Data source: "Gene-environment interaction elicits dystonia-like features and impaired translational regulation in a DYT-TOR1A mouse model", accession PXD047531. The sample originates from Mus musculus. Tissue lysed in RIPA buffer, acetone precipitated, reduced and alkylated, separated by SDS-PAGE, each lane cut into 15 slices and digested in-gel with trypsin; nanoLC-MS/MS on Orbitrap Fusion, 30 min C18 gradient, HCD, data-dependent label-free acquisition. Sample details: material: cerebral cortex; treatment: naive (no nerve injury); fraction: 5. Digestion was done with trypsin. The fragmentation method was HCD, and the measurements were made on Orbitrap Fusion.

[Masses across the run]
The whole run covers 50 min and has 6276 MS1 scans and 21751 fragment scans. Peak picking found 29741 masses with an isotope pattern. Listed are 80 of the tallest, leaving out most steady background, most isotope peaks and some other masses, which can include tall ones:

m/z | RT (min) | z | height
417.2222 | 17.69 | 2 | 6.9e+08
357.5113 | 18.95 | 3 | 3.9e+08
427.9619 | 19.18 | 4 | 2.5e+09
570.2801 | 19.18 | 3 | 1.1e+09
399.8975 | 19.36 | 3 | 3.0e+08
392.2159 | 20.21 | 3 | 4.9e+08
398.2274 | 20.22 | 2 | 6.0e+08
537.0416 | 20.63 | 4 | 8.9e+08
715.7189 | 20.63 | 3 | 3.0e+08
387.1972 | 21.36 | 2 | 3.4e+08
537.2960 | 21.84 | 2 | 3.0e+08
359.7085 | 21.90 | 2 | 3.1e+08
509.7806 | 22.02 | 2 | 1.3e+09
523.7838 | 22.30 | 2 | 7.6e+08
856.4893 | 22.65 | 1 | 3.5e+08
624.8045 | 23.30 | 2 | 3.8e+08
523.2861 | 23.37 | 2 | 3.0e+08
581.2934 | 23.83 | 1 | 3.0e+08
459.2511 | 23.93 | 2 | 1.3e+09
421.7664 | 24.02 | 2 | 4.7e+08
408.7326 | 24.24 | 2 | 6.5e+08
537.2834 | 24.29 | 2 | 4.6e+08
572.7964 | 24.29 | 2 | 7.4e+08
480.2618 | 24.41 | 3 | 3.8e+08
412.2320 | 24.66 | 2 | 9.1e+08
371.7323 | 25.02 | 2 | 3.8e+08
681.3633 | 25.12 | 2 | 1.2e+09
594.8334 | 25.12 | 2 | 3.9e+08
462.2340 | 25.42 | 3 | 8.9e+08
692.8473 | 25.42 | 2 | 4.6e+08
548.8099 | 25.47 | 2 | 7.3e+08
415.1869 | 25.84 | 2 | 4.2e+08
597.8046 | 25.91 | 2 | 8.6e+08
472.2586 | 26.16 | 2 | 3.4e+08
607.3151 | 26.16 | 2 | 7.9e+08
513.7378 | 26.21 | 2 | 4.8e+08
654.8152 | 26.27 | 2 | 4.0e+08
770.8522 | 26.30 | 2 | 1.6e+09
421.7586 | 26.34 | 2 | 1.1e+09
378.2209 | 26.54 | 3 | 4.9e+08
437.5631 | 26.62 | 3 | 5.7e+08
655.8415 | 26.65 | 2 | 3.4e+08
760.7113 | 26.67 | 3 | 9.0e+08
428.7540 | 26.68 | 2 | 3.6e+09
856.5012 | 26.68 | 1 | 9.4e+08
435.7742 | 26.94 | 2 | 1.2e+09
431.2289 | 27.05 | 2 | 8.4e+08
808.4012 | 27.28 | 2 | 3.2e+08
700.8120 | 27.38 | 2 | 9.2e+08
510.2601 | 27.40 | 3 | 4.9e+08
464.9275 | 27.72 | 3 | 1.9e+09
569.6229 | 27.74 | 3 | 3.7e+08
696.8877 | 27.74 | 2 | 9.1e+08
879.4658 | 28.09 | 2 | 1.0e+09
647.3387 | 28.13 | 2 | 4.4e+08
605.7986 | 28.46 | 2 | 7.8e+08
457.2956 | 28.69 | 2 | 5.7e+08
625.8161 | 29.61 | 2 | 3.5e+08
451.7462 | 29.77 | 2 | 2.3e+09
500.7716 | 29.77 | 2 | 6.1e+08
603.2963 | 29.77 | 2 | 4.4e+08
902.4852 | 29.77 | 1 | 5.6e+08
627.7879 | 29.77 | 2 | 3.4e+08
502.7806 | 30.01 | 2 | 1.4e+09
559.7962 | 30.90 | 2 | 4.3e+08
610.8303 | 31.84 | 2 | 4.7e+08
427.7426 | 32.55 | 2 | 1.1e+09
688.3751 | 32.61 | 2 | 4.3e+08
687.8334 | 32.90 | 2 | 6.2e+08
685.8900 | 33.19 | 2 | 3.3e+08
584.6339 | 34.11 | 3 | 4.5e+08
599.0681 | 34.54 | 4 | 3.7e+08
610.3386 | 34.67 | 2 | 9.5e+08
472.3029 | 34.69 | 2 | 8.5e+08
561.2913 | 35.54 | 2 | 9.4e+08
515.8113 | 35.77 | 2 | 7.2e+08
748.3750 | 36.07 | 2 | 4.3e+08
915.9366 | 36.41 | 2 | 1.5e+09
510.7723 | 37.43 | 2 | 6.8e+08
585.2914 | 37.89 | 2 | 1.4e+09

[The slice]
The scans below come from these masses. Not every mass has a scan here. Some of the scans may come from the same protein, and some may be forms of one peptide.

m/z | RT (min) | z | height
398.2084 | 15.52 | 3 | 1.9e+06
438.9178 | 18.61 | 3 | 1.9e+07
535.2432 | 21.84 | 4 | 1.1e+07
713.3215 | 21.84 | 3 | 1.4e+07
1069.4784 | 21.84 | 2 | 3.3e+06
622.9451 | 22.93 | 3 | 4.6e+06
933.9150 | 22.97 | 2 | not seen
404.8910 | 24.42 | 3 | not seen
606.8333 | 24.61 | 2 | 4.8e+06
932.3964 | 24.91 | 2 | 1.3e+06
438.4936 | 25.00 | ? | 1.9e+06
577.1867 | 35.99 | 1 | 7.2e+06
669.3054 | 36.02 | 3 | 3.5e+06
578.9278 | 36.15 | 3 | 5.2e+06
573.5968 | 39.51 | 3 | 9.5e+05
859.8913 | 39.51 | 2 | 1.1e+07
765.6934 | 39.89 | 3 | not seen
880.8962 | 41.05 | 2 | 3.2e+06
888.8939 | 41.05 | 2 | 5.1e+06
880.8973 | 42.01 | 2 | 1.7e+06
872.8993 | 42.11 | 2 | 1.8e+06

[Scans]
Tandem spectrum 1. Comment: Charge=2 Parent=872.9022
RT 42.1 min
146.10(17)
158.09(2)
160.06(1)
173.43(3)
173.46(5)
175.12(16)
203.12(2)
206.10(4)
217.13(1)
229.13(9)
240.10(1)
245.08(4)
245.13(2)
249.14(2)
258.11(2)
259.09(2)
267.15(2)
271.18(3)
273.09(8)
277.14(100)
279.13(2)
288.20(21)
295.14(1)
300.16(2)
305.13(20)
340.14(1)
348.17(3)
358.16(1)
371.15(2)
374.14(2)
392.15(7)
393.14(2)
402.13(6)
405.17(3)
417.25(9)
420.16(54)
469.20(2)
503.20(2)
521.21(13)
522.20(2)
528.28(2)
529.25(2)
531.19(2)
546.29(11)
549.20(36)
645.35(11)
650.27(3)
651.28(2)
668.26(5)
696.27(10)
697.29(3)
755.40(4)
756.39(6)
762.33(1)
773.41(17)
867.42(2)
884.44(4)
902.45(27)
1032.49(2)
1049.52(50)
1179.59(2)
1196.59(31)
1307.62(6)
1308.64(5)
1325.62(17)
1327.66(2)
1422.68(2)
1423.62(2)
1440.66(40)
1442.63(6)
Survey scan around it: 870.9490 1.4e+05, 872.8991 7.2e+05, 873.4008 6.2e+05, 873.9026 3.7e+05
Best candidate: (+26.02)-FMDEFFEQVEEIR
Confidence: good, 85%
Protein: Syntaxin-1A (Stx1a, O35526) (or a close relative)
Fragment ions:
146.10,a1
158.09,y1-NH3
175.12,y1
240.10,int EQ-H2O
245.08,int DE
258.11,int EQ
271.18,y2-NH3
277.14,a2
288.20,y2
295.14,int FF
305.13,b2
358.16,int VEE
374.14,int DEF-H2O
392.15,int DEF
405.17,int FEQ
417.25,y3
420.16,b3
521.21,a4
528.28,y4-H2O
531.19,b4-H2O
546.29,y4
549.20,b4
645.35,y5
696.27,b5
755.40,y6-H2O
756.39,y6-NH3
773.41,y6
884.44,y7-H2O
902.45,y7
1032.49,y8-NH3
1049.52,y8
1196.59,y9
1307.62,y10-H2O
1325.62,y10
1423.62,y11-NH3
1440.66,y11

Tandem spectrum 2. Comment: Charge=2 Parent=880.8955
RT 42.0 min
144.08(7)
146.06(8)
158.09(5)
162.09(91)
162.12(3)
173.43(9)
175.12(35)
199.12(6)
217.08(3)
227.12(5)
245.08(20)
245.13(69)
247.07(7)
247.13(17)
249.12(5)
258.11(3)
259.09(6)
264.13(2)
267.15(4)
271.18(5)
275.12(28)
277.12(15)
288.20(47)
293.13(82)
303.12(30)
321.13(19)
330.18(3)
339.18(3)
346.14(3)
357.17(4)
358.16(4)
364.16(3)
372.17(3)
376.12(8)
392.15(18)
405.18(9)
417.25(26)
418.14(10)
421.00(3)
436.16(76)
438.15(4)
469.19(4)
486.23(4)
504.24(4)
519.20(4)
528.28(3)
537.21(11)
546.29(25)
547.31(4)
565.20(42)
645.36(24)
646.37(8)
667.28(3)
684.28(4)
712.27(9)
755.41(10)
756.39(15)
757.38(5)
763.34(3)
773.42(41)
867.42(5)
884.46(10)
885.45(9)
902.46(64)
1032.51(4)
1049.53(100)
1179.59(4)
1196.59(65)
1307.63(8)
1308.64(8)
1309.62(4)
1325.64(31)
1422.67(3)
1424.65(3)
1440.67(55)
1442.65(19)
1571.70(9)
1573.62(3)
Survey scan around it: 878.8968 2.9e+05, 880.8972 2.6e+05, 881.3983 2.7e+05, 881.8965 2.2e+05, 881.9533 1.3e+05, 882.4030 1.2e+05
Relative to scan 1, the neutral mass is about 15.99 Da heavier. Recurring here: scan 1's y4, y5, y6, y7, y8, y9, y10 and y11. Moved by the same mass: that scan's b3 to 436.16, b4 to 565.20.
Best candidate: (+42.01)-FMDEFFEQVEEIR
Confidence: good, 90%
Protein: Syntaxin-1A (Stx1a, O35526) (or a close relative)
Fragment ions:
158.09,y1-NH3
162.09,a1
175.12,y1
217.08,int DE-CO
245.08,int DE
247.07,int MD
249.12,int EF-CO
258.11,int EQ
259.09,int EE
271.18,y2-NH3
277.12,int EF
288.20,y2
293.13,a2
303.12,b2-H2O
321.13,b2
376.12,int MDE
392.15,int DEF
405.18,int FEQ
417.25,y3
418.14,b3-H2O
436.16,b3
504.24,int FEQV
528.28,y4-H2O
537.21,a4
546.29,y4
565.20,b4
645.36,y5
712.27,b5
755.41,y6-H2O
756.39,y6-NH3
773.42,y6
884.46,y7-H2O
902.46,y7
1032.51,y8-NH3
1049.53,y8
1179.59,y9-NH3
1196.59,y9
1307.63,y10-H2O
1308.64,y10-H2O isotope
1325.64,y10
1422.67,y11-H2O
1440.67,y11
1571.70,y12

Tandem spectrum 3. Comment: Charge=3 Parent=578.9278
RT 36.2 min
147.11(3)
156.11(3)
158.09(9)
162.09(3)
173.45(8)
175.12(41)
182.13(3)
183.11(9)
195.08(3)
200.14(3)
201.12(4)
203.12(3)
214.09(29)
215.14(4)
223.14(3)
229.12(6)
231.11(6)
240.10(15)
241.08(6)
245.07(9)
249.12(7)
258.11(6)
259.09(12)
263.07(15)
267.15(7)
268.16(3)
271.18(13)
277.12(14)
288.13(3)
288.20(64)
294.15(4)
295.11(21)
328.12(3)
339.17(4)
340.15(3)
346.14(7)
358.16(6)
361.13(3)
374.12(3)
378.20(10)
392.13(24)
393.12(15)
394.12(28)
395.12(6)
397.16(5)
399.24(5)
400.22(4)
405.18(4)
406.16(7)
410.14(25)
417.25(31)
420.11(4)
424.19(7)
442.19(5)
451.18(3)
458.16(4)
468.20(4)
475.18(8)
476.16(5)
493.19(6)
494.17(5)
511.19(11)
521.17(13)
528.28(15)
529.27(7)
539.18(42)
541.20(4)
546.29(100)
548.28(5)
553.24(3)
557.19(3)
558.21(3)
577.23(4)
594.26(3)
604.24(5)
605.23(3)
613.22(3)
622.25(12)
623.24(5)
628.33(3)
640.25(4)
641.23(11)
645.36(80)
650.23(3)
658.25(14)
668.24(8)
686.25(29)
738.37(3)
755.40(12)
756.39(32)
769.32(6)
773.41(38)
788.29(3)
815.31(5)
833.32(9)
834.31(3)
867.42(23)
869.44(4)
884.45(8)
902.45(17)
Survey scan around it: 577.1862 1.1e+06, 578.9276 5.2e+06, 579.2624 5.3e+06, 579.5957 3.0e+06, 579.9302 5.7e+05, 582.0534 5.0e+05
Against scan 1, the neutral mass is about 10.03 Da lighter. Recurring here: scan 1's y1, y2, y3, y4, y5, y6 and y7. Shifted by that mass: scan 1's b3 to 410.14, b4 to 539.18, b5 to 686.25.
Best candidate: FM(+15.99)DEFFEQVEEIR
Confidence: firm, 99%
Protein: Syntaxin-1A (Stx1a, O35526) (or a close relative)
Fragment ions:
158.09,y1-NH3
175.12,y1
201.12,int VE-CO
229.12,int VE
231.11,b2-CH4SO
240.10,int EQ-H2O
249.12,int EF-CO
258.11,int EQ
259.09,int EE
263.07,int M(+15.99)D
271.18,y2-NH3
277.12,int EF
288.20,y2
295.11,b2
346.14,b3-CH4SO
358.16,int VEE
378.20,y6-H2O²⁺
392.13,b3-H2O
399.24,y3-H2O
400.22,y3-NH3
405.18,int FEQ
410.14,b3
417.25,y3
424.19,int EFF
521.17,b4-H2O
528.28,y4-H2O
539.18,b4
546.29,y4
622.25,b5-CH4SO
628.33,y5-NH3
645.36,y5
658.25,a5
668.24,b5-H2O
686.25,b5
755.40,y6-H2O
756.39,y6-NH3
769.32,b6-CH4SO
773.41,y6
815.31,b6-H2O
833.32,b6
884.45,y7-H2O
902.45,y7

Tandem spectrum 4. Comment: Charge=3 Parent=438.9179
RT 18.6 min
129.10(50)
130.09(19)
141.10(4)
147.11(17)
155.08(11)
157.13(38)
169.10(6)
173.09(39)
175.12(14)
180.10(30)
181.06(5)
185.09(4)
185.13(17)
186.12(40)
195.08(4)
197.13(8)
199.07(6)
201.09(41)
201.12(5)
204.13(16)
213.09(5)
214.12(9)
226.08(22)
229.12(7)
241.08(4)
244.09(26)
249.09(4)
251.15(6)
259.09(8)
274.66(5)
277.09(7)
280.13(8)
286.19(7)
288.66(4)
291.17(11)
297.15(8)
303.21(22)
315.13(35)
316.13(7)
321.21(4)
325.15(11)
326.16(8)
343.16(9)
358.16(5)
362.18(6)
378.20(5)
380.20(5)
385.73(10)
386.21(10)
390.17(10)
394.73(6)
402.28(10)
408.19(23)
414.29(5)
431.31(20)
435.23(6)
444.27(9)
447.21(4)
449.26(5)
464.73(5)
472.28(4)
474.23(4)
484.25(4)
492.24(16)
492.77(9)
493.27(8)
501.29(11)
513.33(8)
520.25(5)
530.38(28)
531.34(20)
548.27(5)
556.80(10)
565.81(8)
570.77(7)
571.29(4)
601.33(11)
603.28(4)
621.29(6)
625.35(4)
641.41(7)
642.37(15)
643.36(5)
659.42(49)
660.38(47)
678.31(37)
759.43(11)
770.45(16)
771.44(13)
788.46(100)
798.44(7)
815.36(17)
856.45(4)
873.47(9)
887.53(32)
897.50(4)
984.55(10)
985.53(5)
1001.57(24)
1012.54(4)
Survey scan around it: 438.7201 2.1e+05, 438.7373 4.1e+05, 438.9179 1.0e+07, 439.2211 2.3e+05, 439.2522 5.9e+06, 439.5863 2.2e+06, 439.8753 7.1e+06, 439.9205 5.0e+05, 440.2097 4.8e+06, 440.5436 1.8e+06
Best candidate: IAENVEEVKRK
Confidence: firm, 99%
Protein: Syntaxin-1A (Stx1a, O35526)
Fragment ions:
129.10,y1-H2O
130.09,y1-NH3
147.11,y1
157.13,a2
185.13,b2
286.19,y2-NH3
303.21,y2
315.13,int AEN
321.21,y5-H2O²⁺
325.15,int ENV-H2O
343.16,int ENV
358.16,int VEE
385.73,y6-H2O²⁺
394.73,y6²⁺
414.29,y3-NH3
431.31,y3
444.27,y7²⁺
492.77,y8-NH3²⁺
501.29,y8²⁺
530.38,y4
556.80,y9-H2O²⁺
565.81,y9²⁺
601.33,y10²⁺
641.41,y5-H2O
659.42,y5
770.45,y6-H2O
771.44,y6-NH3
788.46,y6
887.53,y7
984.55,y8-NH3
1001.57,y8
1012.54,b9

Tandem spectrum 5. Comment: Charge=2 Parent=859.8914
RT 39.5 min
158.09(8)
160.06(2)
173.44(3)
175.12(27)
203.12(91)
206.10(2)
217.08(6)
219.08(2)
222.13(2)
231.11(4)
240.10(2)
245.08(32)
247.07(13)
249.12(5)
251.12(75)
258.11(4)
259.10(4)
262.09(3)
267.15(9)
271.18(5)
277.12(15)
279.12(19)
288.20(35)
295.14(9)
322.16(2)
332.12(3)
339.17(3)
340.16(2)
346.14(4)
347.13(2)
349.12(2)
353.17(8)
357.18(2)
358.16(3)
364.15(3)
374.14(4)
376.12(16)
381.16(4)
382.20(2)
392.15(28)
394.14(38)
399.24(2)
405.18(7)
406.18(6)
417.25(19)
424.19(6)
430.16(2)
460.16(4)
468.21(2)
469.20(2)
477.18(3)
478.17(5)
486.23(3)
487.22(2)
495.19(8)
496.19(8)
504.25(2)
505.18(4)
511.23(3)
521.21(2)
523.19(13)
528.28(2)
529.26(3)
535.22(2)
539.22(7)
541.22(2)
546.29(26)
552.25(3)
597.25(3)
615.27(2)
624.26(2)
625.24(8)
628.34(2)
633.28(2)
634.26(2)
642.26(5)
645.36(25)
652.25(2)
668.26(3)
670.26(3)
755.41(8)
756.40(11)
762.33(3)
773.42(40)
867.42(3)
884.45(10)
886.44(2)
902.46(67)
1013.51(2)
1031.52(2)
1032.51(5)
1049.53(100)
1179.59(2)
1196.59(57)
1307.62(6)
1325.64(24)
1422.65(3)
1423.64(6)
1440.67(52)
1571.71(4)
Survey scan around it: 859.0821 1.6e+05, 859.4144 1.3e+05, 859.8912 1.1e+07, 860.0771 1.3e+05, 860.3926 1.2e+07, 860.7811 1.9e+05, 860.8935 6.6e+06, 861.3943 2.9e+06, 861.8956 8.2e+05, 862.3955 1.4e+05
Compared with scan 3, the neutral mass is about 15.99 Da lighter. The peaks in common include that scan's y1, y2, y3, y4, y5, y6 and y7. Moved by the same mass: that scan's b2 to 279.12, b3 to 394.14, b4 to 523.19, b5 to 670.26.
Best candidate: FMDEFFEQVEEIR
Confidence: firm, 99%
Protein: Syntaxin-1A (Stx1a, O35526) (or a close relative)
Fragment ions:
158.09,y1-NH3
175.12,y1
217.08,int DE-CO
219.08,int MD-CO
240.10,int EQ-H2O
245.08,int DE
247.07,int MD
249.12,int EF-CO
251.12,a2
258.11,int EQ
267.15,int FF-CO
271.18,y2-NH3
277.12,int EF
279.12,b2
288.20,y2
295.14,int FF
339.17,int EQV-H2O
357.18,int EQV
358.16,int VEE
374.14,int DEF-H2O
376.12,int MDE
392.15,int DEF
394.14,b3
399.24,y3-H2O
405.18,int FEQ
406.18,int EFF-H2O
417.25,y3
424.19,int EFF
495.19,a4
523.19,b4
528.28,y4-H2O
529.26,y4-NH3
539.22,int DEFF
546.29,y4
552.25,int FFEQ
642.26,a5
645.36,y5
652.25,b5-H2O
670.26,b5
755.41,y6-H2O
756.40,y6-NH3
773.42,y6
884.45,y7-H2O
902.46,y7
1031.52,y8-H2O
1032.51,y8-NH3
1049.53,y8
1196.59,y9
1307.62,y10-H2O
1325.64,y10
1422.65,y11-H2O
1423.64,y11-NH3
1440.67,y11
1571.71,y12

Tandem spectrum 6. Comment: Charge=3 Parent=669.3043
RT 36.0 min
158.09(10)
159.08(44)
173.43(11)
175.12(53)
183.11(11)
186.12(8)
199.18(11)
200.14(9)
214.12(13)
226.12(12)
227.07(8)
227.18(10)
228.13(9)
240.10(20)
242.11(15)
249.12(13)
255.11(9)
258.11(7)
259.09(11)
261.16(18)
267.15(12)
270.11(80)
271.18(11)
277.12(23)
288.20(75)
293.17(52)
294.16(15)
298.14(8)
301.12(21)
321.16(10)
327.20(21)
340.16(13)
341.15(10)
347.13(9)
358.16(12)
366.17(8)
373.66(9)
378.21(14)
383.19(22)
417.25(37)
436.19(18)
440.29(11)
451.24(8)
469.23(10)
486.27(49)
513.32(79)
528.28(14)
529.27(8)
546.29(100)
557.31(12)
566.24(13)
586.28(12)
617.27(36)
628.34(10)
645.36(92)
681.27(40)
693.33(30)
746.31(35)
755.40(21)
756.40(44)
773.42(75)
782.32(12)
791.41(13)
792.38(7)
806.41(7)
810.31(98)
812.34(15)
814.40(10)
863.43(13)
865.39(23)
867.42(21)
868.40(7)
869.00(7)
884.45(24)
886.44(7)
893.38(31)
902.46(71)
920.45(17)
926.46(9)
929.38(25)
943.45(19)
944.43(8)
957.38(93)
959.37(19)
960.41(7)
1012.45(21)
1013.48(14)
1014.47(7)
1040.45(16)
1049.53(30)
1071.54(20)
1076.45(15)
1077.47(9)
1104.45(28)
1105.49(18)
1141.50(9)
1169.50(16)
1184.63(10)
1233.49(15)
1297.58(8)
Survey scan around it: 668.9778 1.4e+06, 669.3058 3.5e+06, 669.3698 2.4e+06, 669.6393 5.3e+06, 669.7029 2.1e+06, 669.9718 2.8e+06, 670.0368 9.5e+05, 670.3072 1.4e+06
Relative to scan 3, the neutral mass is about 271.13 Da heavier. Recurring here: scan 3's y1, y2, y3, y4, y5, y6 and y7. Moved by the same mass: scan 3's b2 to 566.24 (b4 here), b3 to 681.27 (b5 here), b4 to 810.31 (b6 here), b5 to 957.38 (b7 here), b6 to 1104.45 (b8 here).
Best candidate: DRFM(+15.99)DEFFEQVEEIR
Confidence: firm, 99%
Protein: Syntaxin-1A (Stx1a, O35526)
Fragment ions:
158.09,y1-NH3
175.12,y1
200.14,int QV-CO
228.13,int QV
240.10,int EQ-H2O
249.12,int EF-CO
255.11,b2-NH3
258.11,int EQ
259.09,int EE
271.18,y2-NH3
277.12,int EF
288.20,y2
358.16,int VEE
378.21,y6-H2O²⁺
417.25,y3
528.28,y4-H2O
529.27,y4-NH3
546.29,y4
566.24,b4
617.27,b5-CH4SO
645.36,y5
681.27,b5
746.31,b6-CH4SO
755.40,y6-H2O
756.40,y6-NH3
773.42,y6
782.32,a6
810.31,b6
884.45,y7-H2O
893.38,b7-CH4SO
902.46,y7
929.38,a7
957.38,b7
1040.45,b8-CH4SO
1049.53,y8
1076.45,a8
1104.45,b8
1169.50,b9-CH4SO
1233.49,b9

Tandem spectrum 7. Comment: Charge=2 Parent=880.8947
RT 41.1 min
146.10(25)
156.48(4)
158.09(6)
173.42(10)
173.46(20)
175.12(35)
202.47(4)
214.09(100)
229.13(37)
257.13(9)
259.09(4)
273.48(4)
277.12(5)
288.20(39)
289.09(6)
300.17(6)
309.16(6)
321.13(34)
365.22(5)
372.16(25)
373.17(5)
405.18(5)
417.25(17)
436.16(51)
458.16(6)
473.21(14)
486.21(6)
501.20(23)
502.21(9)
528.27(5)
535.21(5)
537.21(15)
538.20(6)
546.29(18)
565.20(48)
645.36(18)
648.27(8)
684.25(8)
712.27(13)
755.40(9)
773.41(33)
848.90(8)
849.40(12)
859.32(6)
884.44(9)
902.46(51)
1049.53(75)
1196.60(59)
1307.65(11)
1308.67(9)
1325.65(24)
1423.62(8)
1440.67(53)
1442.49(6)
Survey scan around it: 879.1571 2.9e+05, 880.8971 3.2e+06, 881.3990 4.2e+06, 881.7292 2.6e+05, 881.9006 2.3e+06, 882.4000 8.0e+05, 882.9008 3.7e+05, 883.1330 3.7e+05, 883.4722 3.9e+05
Against scan 1, this peptide measures about 15.98 Da heavier. The peaks in common include scan 1's y4, y5, y6, y7, y8, y9, y10 and y11. Moved by the same mass: that scan's b4 to 565.20.
Best candidate: (+26.02)-FM(+15.99)DEFFEQVEEIR
Confidence: good, 90%
Protein: Syntaxin-1A (Stx1a, O35526) (or a close relative)
Fragment ions:
146.10,a1
158.09,y1-NH3
175.12,y1
257.13,b2-CH4SO
277.12,int EF
288.20,y2
321.13,b2
372.16,b3-CH4SO
417.25,y3
436.16,b3
501.20,b4-CH4SO
528.27,y4-H2O
537.21,a4
546.29,y4
565.20,b4
645.36,y5
648.27,b5-CH4SO
712.27,b5
755.40,y6-H2O
773.41,y6
848.90,precursor-CH4SO²⁺
849.40,precursor-CH4SO²⁺ isotope
859.32,b6
884.44,y7-H2O
902.46,y7
1049.53,y8
1196.60,y9
1325.65,y10
1423.62,y11-NH3
1440.67,y11

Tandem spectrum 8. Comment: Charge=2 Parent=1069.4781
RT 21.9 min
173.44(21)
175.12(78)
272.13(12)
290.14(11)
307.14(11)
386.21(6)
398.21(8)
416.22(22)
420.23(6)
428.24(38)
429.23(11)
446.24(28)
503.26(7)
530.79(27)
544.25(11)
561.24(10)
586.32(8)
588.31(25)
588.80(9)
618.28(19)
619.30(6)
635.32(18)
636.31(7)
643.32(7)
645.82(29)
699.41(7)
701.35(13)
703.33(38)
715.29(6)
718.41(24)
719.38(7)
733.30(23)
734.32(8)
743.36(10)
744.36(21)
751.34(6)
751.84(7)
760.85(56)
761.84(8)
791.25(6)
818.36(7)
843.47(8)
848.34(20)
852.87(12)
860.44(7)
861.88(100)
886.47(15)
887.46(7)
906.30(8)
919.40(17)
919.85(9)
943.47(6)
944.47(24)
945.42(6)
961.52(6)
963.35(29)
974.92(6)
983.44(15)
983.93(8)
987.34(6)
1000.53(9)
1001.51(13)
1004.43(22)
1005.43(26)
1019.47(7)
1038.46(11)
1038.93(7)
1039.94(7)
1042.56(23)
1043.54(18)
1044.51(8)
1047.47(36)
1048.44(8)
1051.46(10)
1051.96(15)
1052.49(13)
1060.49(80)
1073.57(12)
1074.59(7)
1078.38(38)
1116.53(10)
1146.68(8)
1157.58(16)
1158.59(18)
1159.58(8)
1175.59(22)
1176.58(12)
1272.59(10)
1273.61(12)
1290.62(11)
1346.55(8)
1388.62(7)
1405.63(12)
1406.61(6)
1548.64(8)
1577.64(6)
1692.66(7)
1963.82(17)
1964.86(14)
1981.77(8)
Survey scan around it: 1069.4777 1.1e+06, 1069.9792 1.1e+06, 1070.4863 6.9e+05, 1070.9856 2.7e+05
Best candidate: TAKDSDDDDDVTVTVDRDR
Confidence: firm, 99%
Protein: Syntaxin-1A (Stx1a, O35526)
Fragment ions:
175.12,y1
272.13,y2-H2O
290.14,y2
398.21,b4-H2O
416.22,b4
428.24,y3-H2O
446.24,y3
530.79,y9²⁺
544.25,y4-NH3
588.31,y10²⁺
618.28,b6
643.32,y5-NH3
645.82,y11²⁺
703.33,y12²⁺
715.29,b7-H2O
733.30,b7
744.36,y6-NH3
751.84,y13-H2O²⁺
760.85,y13²⁺
818.36,y14²⁺
848.34,b8
852.87,y15-H2O²⁺
860.44,y7
861.88,y15²⁺
919.40,y16²⁺
944.47,y8-NH3
961.52,y8
963.35,b9
974.92,y17-NH3²⁺
983.44,y17²⁺
1042.56,y9-H2O
1043.54,y9-NH3
1060.49,precursor-H2O²⁺
1078.38,b10
1157.58,y10-H2O
1158.59,y10-NH3
1175.59,y10
1273.61,y11-NH3
1290.62,y11
1388.62,y12-NH3
1405.63,y12
1963.82,b18

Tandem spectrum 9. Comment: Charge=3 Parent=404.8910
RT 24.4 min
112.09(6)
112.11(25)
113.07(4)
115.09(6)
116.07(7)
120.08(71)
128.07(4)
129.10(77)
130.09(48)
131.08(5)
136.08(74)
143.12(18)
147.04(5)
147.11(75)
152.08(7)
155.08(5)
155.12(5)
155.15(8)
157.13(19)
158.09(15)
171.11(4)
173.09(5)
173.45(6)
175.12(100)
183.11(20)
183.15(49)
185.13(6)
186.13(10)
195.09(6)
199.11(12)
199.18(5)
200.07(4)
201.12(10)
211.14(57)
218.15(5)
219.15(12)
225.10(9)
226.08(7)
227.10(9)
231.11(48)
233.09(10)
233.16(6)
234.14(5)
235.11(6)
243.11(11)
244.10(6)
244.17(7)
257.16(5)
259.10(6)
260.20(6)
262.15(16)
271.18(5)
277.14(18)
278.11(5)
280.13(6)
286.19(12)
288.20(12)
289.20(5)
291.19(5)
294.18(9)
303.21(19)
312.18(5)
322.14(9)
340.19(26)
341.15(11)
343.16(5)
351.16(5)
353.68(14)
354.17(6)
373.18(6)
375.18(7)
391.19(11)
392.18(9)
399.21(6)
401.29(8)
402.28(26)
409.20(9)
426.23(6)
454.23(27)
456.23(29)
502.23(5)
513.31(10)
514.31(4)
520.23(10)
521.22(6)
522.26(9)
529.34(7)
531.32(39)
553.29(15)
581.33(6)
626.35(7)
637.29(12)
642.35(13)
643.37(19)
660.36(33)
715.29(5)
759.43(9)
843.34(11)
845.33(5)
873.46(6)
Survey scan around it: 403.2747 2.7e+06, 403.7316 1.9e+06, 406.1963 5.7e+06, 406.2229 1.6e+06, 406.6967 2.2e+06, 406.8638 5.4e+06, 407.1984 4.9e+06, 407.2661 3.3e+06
Best candidate: (+26.02)-IAENVEEVKR
Confidence: good, 85%
Protein: Syntaxin-1A (Stx1a, O35526)
Fragment ions:
112.09,Imm-R-NH3
112.11,a1
158.09,y1-NH3
175.12,y1
183.15,a2
211.14,b2
257.16,y4-H2O²⁺
286.19,y2-NH3
303.21,y2
340.19,b3
343.16,int ENV
399.21,precursor-NH3³⁺
402.28,y3
454.23,b4
513.31,y4-H2O
514.31,y4-NH3
531.32,y4
553.29,b5
642.35,y5-H2O
660.36,y5
759.43,y6
873.46,y7

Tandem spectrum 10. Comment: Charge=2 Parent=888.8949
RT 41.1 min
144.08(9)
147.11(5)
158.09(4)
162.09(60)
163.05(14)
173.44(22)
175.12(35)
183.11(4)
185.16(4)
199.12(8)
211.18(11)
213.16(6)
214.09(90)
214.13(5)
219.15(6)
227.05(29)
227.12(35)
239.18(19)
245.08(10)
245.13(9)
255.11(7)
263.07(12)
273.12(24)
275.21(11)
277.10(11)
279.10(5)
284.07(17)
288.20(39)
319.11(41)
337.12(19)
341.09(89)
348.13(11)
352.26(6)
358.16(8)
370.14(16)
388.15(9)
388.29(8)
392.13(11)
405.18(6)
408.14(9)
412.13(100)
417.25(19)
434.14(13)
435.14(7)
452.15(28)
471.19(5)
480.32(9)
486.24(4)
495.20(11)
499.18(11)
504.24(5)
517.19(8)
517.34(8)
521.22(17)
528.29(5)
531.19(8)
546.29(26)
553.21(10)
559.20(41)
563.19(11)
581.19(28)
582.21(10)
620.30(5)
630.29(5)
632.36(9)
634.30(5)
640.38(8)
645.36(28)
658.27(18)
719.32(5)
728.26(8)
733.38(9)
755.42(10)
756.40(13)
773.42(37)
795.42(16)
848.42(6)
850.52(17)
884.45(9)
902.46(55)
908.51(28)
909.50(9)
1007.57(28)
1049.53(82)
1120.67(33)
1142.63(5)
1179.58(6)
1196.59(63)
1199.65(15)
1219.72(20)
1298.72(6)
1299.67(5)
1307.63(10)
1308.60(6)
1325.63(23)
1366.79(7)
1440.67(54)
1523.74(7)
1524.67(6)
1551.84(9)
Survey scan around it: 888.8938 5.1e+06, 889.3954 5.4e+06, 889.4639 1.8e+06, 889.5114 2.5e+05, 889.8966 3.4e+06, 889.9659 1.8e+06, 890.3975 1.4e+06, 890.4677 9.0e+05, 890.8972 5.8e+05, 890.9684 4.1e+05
Relative to scan 2, this peptide measures about 16.00 Da heavier. Recurring here: that scan's y4, y5, y6, y7, y8, y9, y10 and y11. Moved by the same mass: scan 2's b2 to 337.12, b3 to 452.15, b4 to 581.19, b5 to 728.26.
Best candidate: (+42.01)-FM(+15.99)DEFFEQVEEIR
Confidence: good, 85%
Protein: Syntaxin-1A (Stx1a, O35526) (or a close relative)
Fragment ions:
158.09,y1-NH3
162.09,a1
175.12,y1
245.08,int DE
263.07,int M(+15.99)D
273.12,b2-CH4SO
288.20,y2
319.11,b2-H2O
337.12,b2
358.16,int VEE
388.15,b3-CH4SO
405.18,int FEQ
417.25,y3
434.14,b3-H2O
452.15,b3
517.19,b4-CH4SO
546.29,y4
563.19,b4-H2O
581.19,b4
645.36,y5
728.26,b5
756.40,y6-NH3
773.42,y6
884.45,y7-H2O
902.46,y7
1049.53,y8
1179.58,y9-NH3
1196.59,y9
1307.63,y10-H2O
1308.60,y10-NH3
1325.63,y10
1440.67,y11

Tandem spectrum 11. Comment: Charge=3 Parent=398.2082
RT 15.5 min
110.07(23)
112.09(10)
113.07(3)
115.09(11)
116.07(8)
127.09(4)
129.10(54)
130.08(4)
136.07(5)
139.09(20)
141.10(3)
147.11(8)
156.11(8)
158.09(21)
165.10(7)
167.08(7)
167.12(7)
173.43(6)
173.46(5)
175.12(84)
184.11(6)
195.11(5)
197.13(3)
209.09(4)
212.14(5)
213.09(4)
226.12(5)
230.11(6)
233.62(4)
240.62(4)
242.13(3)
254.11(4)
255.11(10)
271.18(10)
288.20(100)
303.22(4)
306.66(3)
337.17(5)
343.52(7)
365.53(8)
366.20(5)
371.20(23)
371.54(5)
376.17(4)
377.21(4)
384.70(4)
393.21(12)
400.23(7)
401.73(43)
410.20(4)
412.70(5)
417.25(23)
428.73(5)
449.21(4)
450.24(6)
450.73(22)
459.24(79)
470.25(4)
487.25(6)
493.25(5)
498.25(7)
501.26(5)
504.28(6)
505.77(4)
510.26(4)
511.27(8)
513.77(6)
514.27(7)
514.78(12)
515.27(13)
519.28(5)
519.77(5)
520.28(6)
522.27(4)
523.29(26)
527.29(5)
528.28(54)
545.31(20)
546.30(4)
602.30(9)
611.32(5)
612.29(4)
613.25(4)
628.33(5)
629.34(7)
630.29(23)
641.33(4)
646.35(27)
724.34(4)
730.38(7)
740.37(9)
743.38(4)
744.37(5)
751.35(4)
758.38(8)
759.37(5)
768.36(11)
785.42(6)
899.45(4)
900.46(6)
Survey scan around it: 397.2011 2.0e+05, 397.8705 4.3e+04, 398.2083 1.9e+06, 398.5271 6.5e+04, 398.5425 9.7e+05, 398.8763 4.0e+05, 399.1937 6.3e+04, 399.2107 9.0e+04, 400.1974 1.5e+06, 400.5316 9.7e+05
Best candidate: M(+15.99)KDRTQELR
Confidence: firm, 99%
Protein: Syntaxin-1A (Stx1a, O35526) (or a close relative)
Fragment ions:
112.09,Imm-R-NH3
158.09,y1-NH3
175.12,y1
212.14,b2-CH4SO
230.11,int TQ
271.18,y2-NH3
288.20,y2
393.21,y6-NH3²⁺
400.23,y3-NH3
401.73,y6²⁺
417.25,y3
450.24,y7-H2O²⁺
450.73,y7-NH3²⁺
459.24,y7²⁺
514.78,y8-NH3²⁺
523.29,y8²⁺
527.29,y4-H2O
528.28,y4-NH3
545.31,y4
628.33,y5-H2O
646.35,y5
785.42,y6-NH3
900.46,y7-NH3

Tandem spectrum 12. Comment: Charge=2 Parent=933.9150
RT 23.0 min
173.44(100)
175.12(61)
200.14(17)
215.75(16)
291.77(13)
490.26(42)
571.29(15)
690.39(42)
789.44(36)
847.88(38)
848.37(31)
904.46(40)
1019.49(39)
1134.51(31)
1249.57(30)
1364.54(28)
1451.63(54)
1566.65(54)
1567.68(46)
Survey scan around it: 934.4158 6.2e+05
Relative to scan 8, this peptide measures about 271.13 Da lighter. Shared peaks include that scan's y1. Moved by the same mass, divided by the ion's charge: that scan's y8 to 690.39 (y6 here), y10 to 904.46 (y8 here), y11 to 1019.49 (y9 here), y12 to 1134.51 (y10 here), y17²⁺ to 847.88 (y15²⁺ here).
Best candidate: TAKDSDDDDDVTVTVDR
Confidence: firm, 99%
Protein: Syntaxin-1A (Stx1a, O35526)
Fragment ions:
175.12,y1
200.14,int AK
490.26,y4
690.39,y6
789.44,y7
847.88,y15²⁺
904.46,y8
1019.49,y9
1134.51,y10
1249.57,y11
1451.63,y13
1566.65,y14

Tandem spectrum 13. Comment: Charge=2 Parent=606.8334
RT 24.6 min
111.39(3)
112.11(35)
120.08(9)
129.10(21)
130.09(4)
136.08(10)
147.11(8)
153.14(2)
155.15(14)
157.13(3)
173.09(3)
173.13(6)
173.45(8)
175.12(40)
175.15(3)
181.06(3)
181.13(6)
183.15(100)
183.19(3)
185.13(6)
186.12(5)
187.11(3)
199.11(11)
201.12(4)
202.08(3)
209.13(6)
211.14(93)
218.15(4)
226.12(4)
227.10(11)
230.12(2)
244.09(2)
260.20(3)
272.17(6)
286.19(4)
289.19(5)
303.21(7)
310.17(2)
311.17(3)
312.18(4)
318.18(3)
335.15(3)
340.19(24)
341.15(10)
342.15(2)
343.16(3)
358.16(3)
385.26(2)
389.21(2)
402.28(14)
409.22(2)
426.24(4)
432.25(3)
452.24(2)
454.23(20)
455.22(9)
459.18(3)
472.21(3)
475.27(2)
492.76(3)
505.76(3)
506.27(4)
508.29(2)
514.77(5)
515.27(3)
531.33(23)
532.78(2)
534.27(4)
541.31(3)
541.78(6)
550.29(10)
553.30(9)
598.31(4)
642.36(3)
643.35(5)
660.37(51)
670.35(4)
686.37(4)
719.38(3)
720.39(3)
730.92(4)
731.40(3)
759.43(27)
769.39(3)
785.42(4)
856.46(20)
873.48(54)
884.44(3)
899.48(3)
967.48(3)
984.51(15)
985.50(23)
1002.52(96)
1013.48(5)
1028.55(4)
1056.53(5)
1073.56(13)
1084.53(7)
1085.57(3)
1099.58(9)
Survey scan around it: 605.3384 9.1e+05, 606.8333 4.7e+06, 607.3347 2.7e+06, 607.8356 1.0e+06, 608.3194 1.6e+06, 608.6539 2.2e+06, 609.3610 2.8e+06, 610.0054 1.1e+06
Same neutral mass and time as scan 9, whose b4, b5, y2, y3, y4, y5, y6 and y7 recur. So this is probably the same peptide, though this scan can't settle it alone.
Best candidate: no confident match

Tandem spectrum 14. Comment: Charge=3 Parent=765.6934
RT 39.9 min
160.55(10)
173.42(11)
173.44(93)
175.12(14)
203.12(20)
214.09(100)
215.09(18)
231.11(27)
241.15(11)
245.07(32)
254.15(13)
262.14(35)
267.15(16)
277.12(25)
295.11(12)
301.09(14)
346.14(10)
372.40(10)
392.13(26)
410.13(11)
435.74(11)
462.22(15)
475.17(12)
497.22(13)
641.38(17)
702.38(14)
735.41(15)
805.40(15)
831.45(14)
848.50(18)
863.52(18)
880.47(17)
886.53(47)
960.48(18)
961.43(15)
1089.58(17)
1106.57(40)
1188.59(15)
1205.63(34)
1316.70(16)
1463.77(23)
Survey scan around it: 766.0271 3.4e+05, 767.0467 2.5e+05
Relative to scan 3, this peptide measures about 560.30 Da heavier. The peaks in common include that scan's b2 and b3. Shifted by that mass: scan 3's y1 to 735.41 (y6 here), y2 to 848.50 (y7 here), y4 to 1106.57 (y9 here), y5 to 1205.63 (y10 here).
Best candidate: FM(+15.99)DEFFEQVEEIRGFIDK
Confidence: good, 90%
Protein: Syntaxin-1A (Stx1a, O35526)
Fragment ions:
231.11,b2-CH4SO
262.14,y2
295.11,b2
392.13,b3-H2O
410.13,b3
735.41,y6
805.40,y13²⁺
831.45,y7-NH3
848.50,y7
1106.57,y9
1188.59,y10-NH3
1205.63,y10
1316.70,y11-NH3

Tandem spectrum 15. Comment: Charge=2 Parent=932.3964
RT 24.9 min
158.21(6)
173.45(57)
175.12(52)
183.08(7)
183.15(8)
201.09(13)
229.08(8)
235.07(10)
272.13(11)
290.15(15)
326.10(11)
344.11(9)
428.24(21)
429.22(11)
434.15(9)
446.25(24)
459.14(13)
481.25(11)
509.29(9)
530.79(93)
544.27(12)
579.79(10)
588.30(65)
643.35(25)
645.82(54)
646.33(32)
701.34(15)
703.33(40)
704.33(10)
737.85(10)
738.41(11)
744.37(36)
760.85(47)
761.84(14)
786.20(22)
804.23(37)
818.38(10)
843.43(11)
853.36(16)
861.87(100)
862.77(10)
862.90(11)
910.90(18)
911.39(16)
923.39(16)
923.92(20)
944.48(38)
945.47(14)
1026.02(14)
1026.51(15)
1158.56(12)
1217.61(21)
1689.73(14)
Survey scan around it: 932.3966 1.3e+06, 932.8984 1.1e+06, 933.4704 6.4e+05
Against scan 8, this peptide measures about 274.16 Da lighter. The peaks in common include scan 8's y2, y3, y9²⁺, y10²⁺, y11²⁺, y12²⁺, y13²⁺ and y15²⁺. Moved by the same mass: that scan's b6 to 344.11 (b3 here), b7 to 459.14 (b4 here).
Best candidate: (+26.02)-DSDDDDDVTVTVDRDR
Confidence: good, 85%
Protein: Syntaxin-1A (Stx1a, O35526)
Fragment ions:
175.12,y1
201.09,a2
229.08,b2
272.13,y2-H2O
290.15,y2
326.10,b3-H2O
344.11,b3
428.24,y3-H2O
429.22,y3-NH3
446.25,y3
459.14,b4
481.25,y8²⁺
530.79,y9²⁺
579.79,y10-NH3²⁺
588.30,y10²⁺
645.82,y11²⁺
703.33,y12²⁺
744.37,y6-NH3
760.85,y13²⁺
786.20,b7-H2O
843.43,y7-NH3
853.36,y15-NH3²⁺
861.87,y15²⁺
923.39,precursor-H2O²⁺
944.48,y8-NH3
1158.56,y10-NH3

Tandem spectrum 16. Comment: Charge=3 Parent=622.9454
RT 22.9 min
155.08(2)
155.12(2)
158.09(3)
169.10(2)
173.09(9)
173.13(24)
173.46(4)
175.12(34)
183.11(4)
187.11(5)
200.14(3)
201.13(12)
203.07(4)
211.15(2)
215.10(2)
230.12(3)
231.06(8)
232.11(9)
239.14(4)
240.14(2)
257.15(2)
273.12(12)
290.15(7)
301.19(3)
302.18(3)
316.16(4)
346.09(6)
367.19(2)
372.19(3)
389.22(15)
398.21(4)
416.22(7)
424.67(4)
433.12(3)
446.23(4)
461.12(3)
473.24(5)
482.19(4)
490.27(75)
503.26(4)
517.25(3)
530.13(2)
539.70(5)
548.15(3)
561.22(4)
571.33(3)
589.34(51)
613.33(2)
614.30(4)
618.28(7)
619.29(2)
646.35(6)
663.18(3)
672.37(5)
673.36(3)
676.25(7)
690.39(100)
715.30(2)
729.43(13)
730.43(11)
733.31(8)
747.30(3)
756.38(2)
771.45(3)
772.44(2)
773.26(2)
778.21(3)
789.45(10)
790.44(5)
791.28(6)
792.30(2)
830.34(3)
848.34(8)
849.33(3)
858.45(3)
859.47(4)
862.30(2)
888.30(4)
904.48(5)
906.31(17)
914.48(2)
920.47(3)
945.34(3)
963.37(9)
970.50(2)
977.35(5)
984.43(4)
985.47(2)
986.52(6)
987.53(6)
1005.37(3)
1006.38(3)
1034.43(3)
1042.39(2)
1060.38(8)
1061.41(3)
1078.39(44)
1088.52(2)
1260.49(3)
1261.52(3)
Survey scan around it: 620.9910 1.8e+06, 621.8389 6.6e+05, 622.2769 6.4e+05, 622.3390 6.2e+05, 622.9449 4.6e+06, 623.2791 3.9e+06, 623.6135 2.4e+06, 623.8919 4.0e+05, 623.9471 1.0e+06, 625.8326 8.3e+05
The same neutral mass as scan 12, in a different charge state and at about the same time. Recurring here: that scan's y1, y4, y6, y7 and y8.
Best candidate: TAKDSDDDDDVTVTVDR
Confidence: firm, 99%
Protein: Syntaxin-1A (Stx1a, O35526)
Fragment ions:
155.08,b2-H2O
158.09,y1-NH3
173.09,b2
173.13,int VT-CO
175.12,y1
183.11,int VT-H2O
200.14,int AK
201.13,int VT
203.07,int DS
231.06,int DD
273.12,y2-NH3
290.15,y2
301.19,b3
302.18,int TVT
316.16,int DVT
346.09,int DDD
372.19,y3-NH3
389.22,y3
398.21,b4-H2O
416.22,b4
424.67,b8²⁺
433.12,int DSDD
473.24,y4-NH3
482.19,b9²⁺
490.27,y4
503.26,b5
539.70,b10²⁺
571.33,y5-H2O
589.34,y5
618.28,b6
672.37,y6-H2O
673.36,y6-NH3
690.39,y6
715.30,b7-H2O
733.31,b7
771.45,y7-H2O
772.44,y7-NH3
789.45,y7
830.34,b8-H2O
848.34,b8
904.48,y8
945.34,b9-H2O
963.37,b9
1060.38,b10-H2O
1078.39,b10
1260.49,b12-H2O

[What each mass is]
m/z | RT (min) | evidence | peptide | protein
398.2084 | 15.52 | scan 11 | M(+15.99)KDRTQELR | Stx1a (or a close relative)
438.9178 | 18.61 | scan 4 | IAENVEEVKRK | Stx1a
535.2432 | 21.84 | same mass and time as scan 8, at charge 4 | TAKDSDDDDDVTVTVDRDR | Stx1a
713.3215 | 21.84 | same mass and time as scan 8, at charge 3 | TAKDSDDDDDVTVTVDRDR | Stx1a
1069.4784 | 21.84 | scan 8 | TAKDSDDDDDVTVTVDRDR | Stx1a
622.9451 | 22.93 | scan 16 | TAKDSDDDDDVTVTVDR | Stx1a
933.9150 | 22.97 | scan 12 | TAKDSDDDDDVTVTVDR | Stx1a
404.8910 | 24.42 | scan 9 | (+26.02)-IAENVEEVKR | Stx1a
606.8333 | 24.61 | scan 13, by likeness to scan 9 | (+26.02)-IAENVEEVKR | Stx1a
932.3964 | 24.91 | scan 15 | (+26.02)-DSDDDDDVTVTVDRDR | Stx1a
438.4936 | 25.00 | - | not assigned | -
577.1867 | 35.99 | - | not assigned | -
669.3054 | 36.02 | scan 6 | DRFM(+15.99)DEFFEQVEEIR | Stx1a
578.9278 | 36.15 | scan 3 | FM(+15.99)DEFFEQVEEIR | Stx1a (or a close relative)
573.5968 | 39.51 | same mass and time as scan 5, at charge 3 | FMDEFFEQVEEIR | Stx1a (or a close relative)
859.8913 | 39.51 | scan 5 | FMDEFFEQVEEIR | Stx1a (or a close relative)
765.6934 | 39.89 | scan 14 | FM(+15.99)DEFFEQVEEIRGFIDK | Stx1a
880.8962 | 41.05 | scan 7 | (+26.02)-FM(+15.99)DEFFEQVEEIR | Stx1a (or a close relative)
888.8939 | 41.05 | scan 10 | (+42.01)-FM(+15.99)DEFFEQVEEIR | Stx1a (or a close relative)
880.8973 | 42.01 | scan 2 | (+42.01)-FMDEFFEQVEEIR | Stx1a (or a close relative)
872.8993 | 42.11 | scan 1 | (+26.02)-FMDEFFEQVEEIR | Stx1a (or a close relative)

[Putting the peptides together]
- Scans 1, 2, 3, 4, 5, 6, 7, 8, 9, 10, 11, 12, 14, 15 and 16: 9 peptides of Syntaxin-1A (Stx1a, O35526). These scans cover residues 1-57 of its 288 residues. 2 of the peptides could also come from a close relative.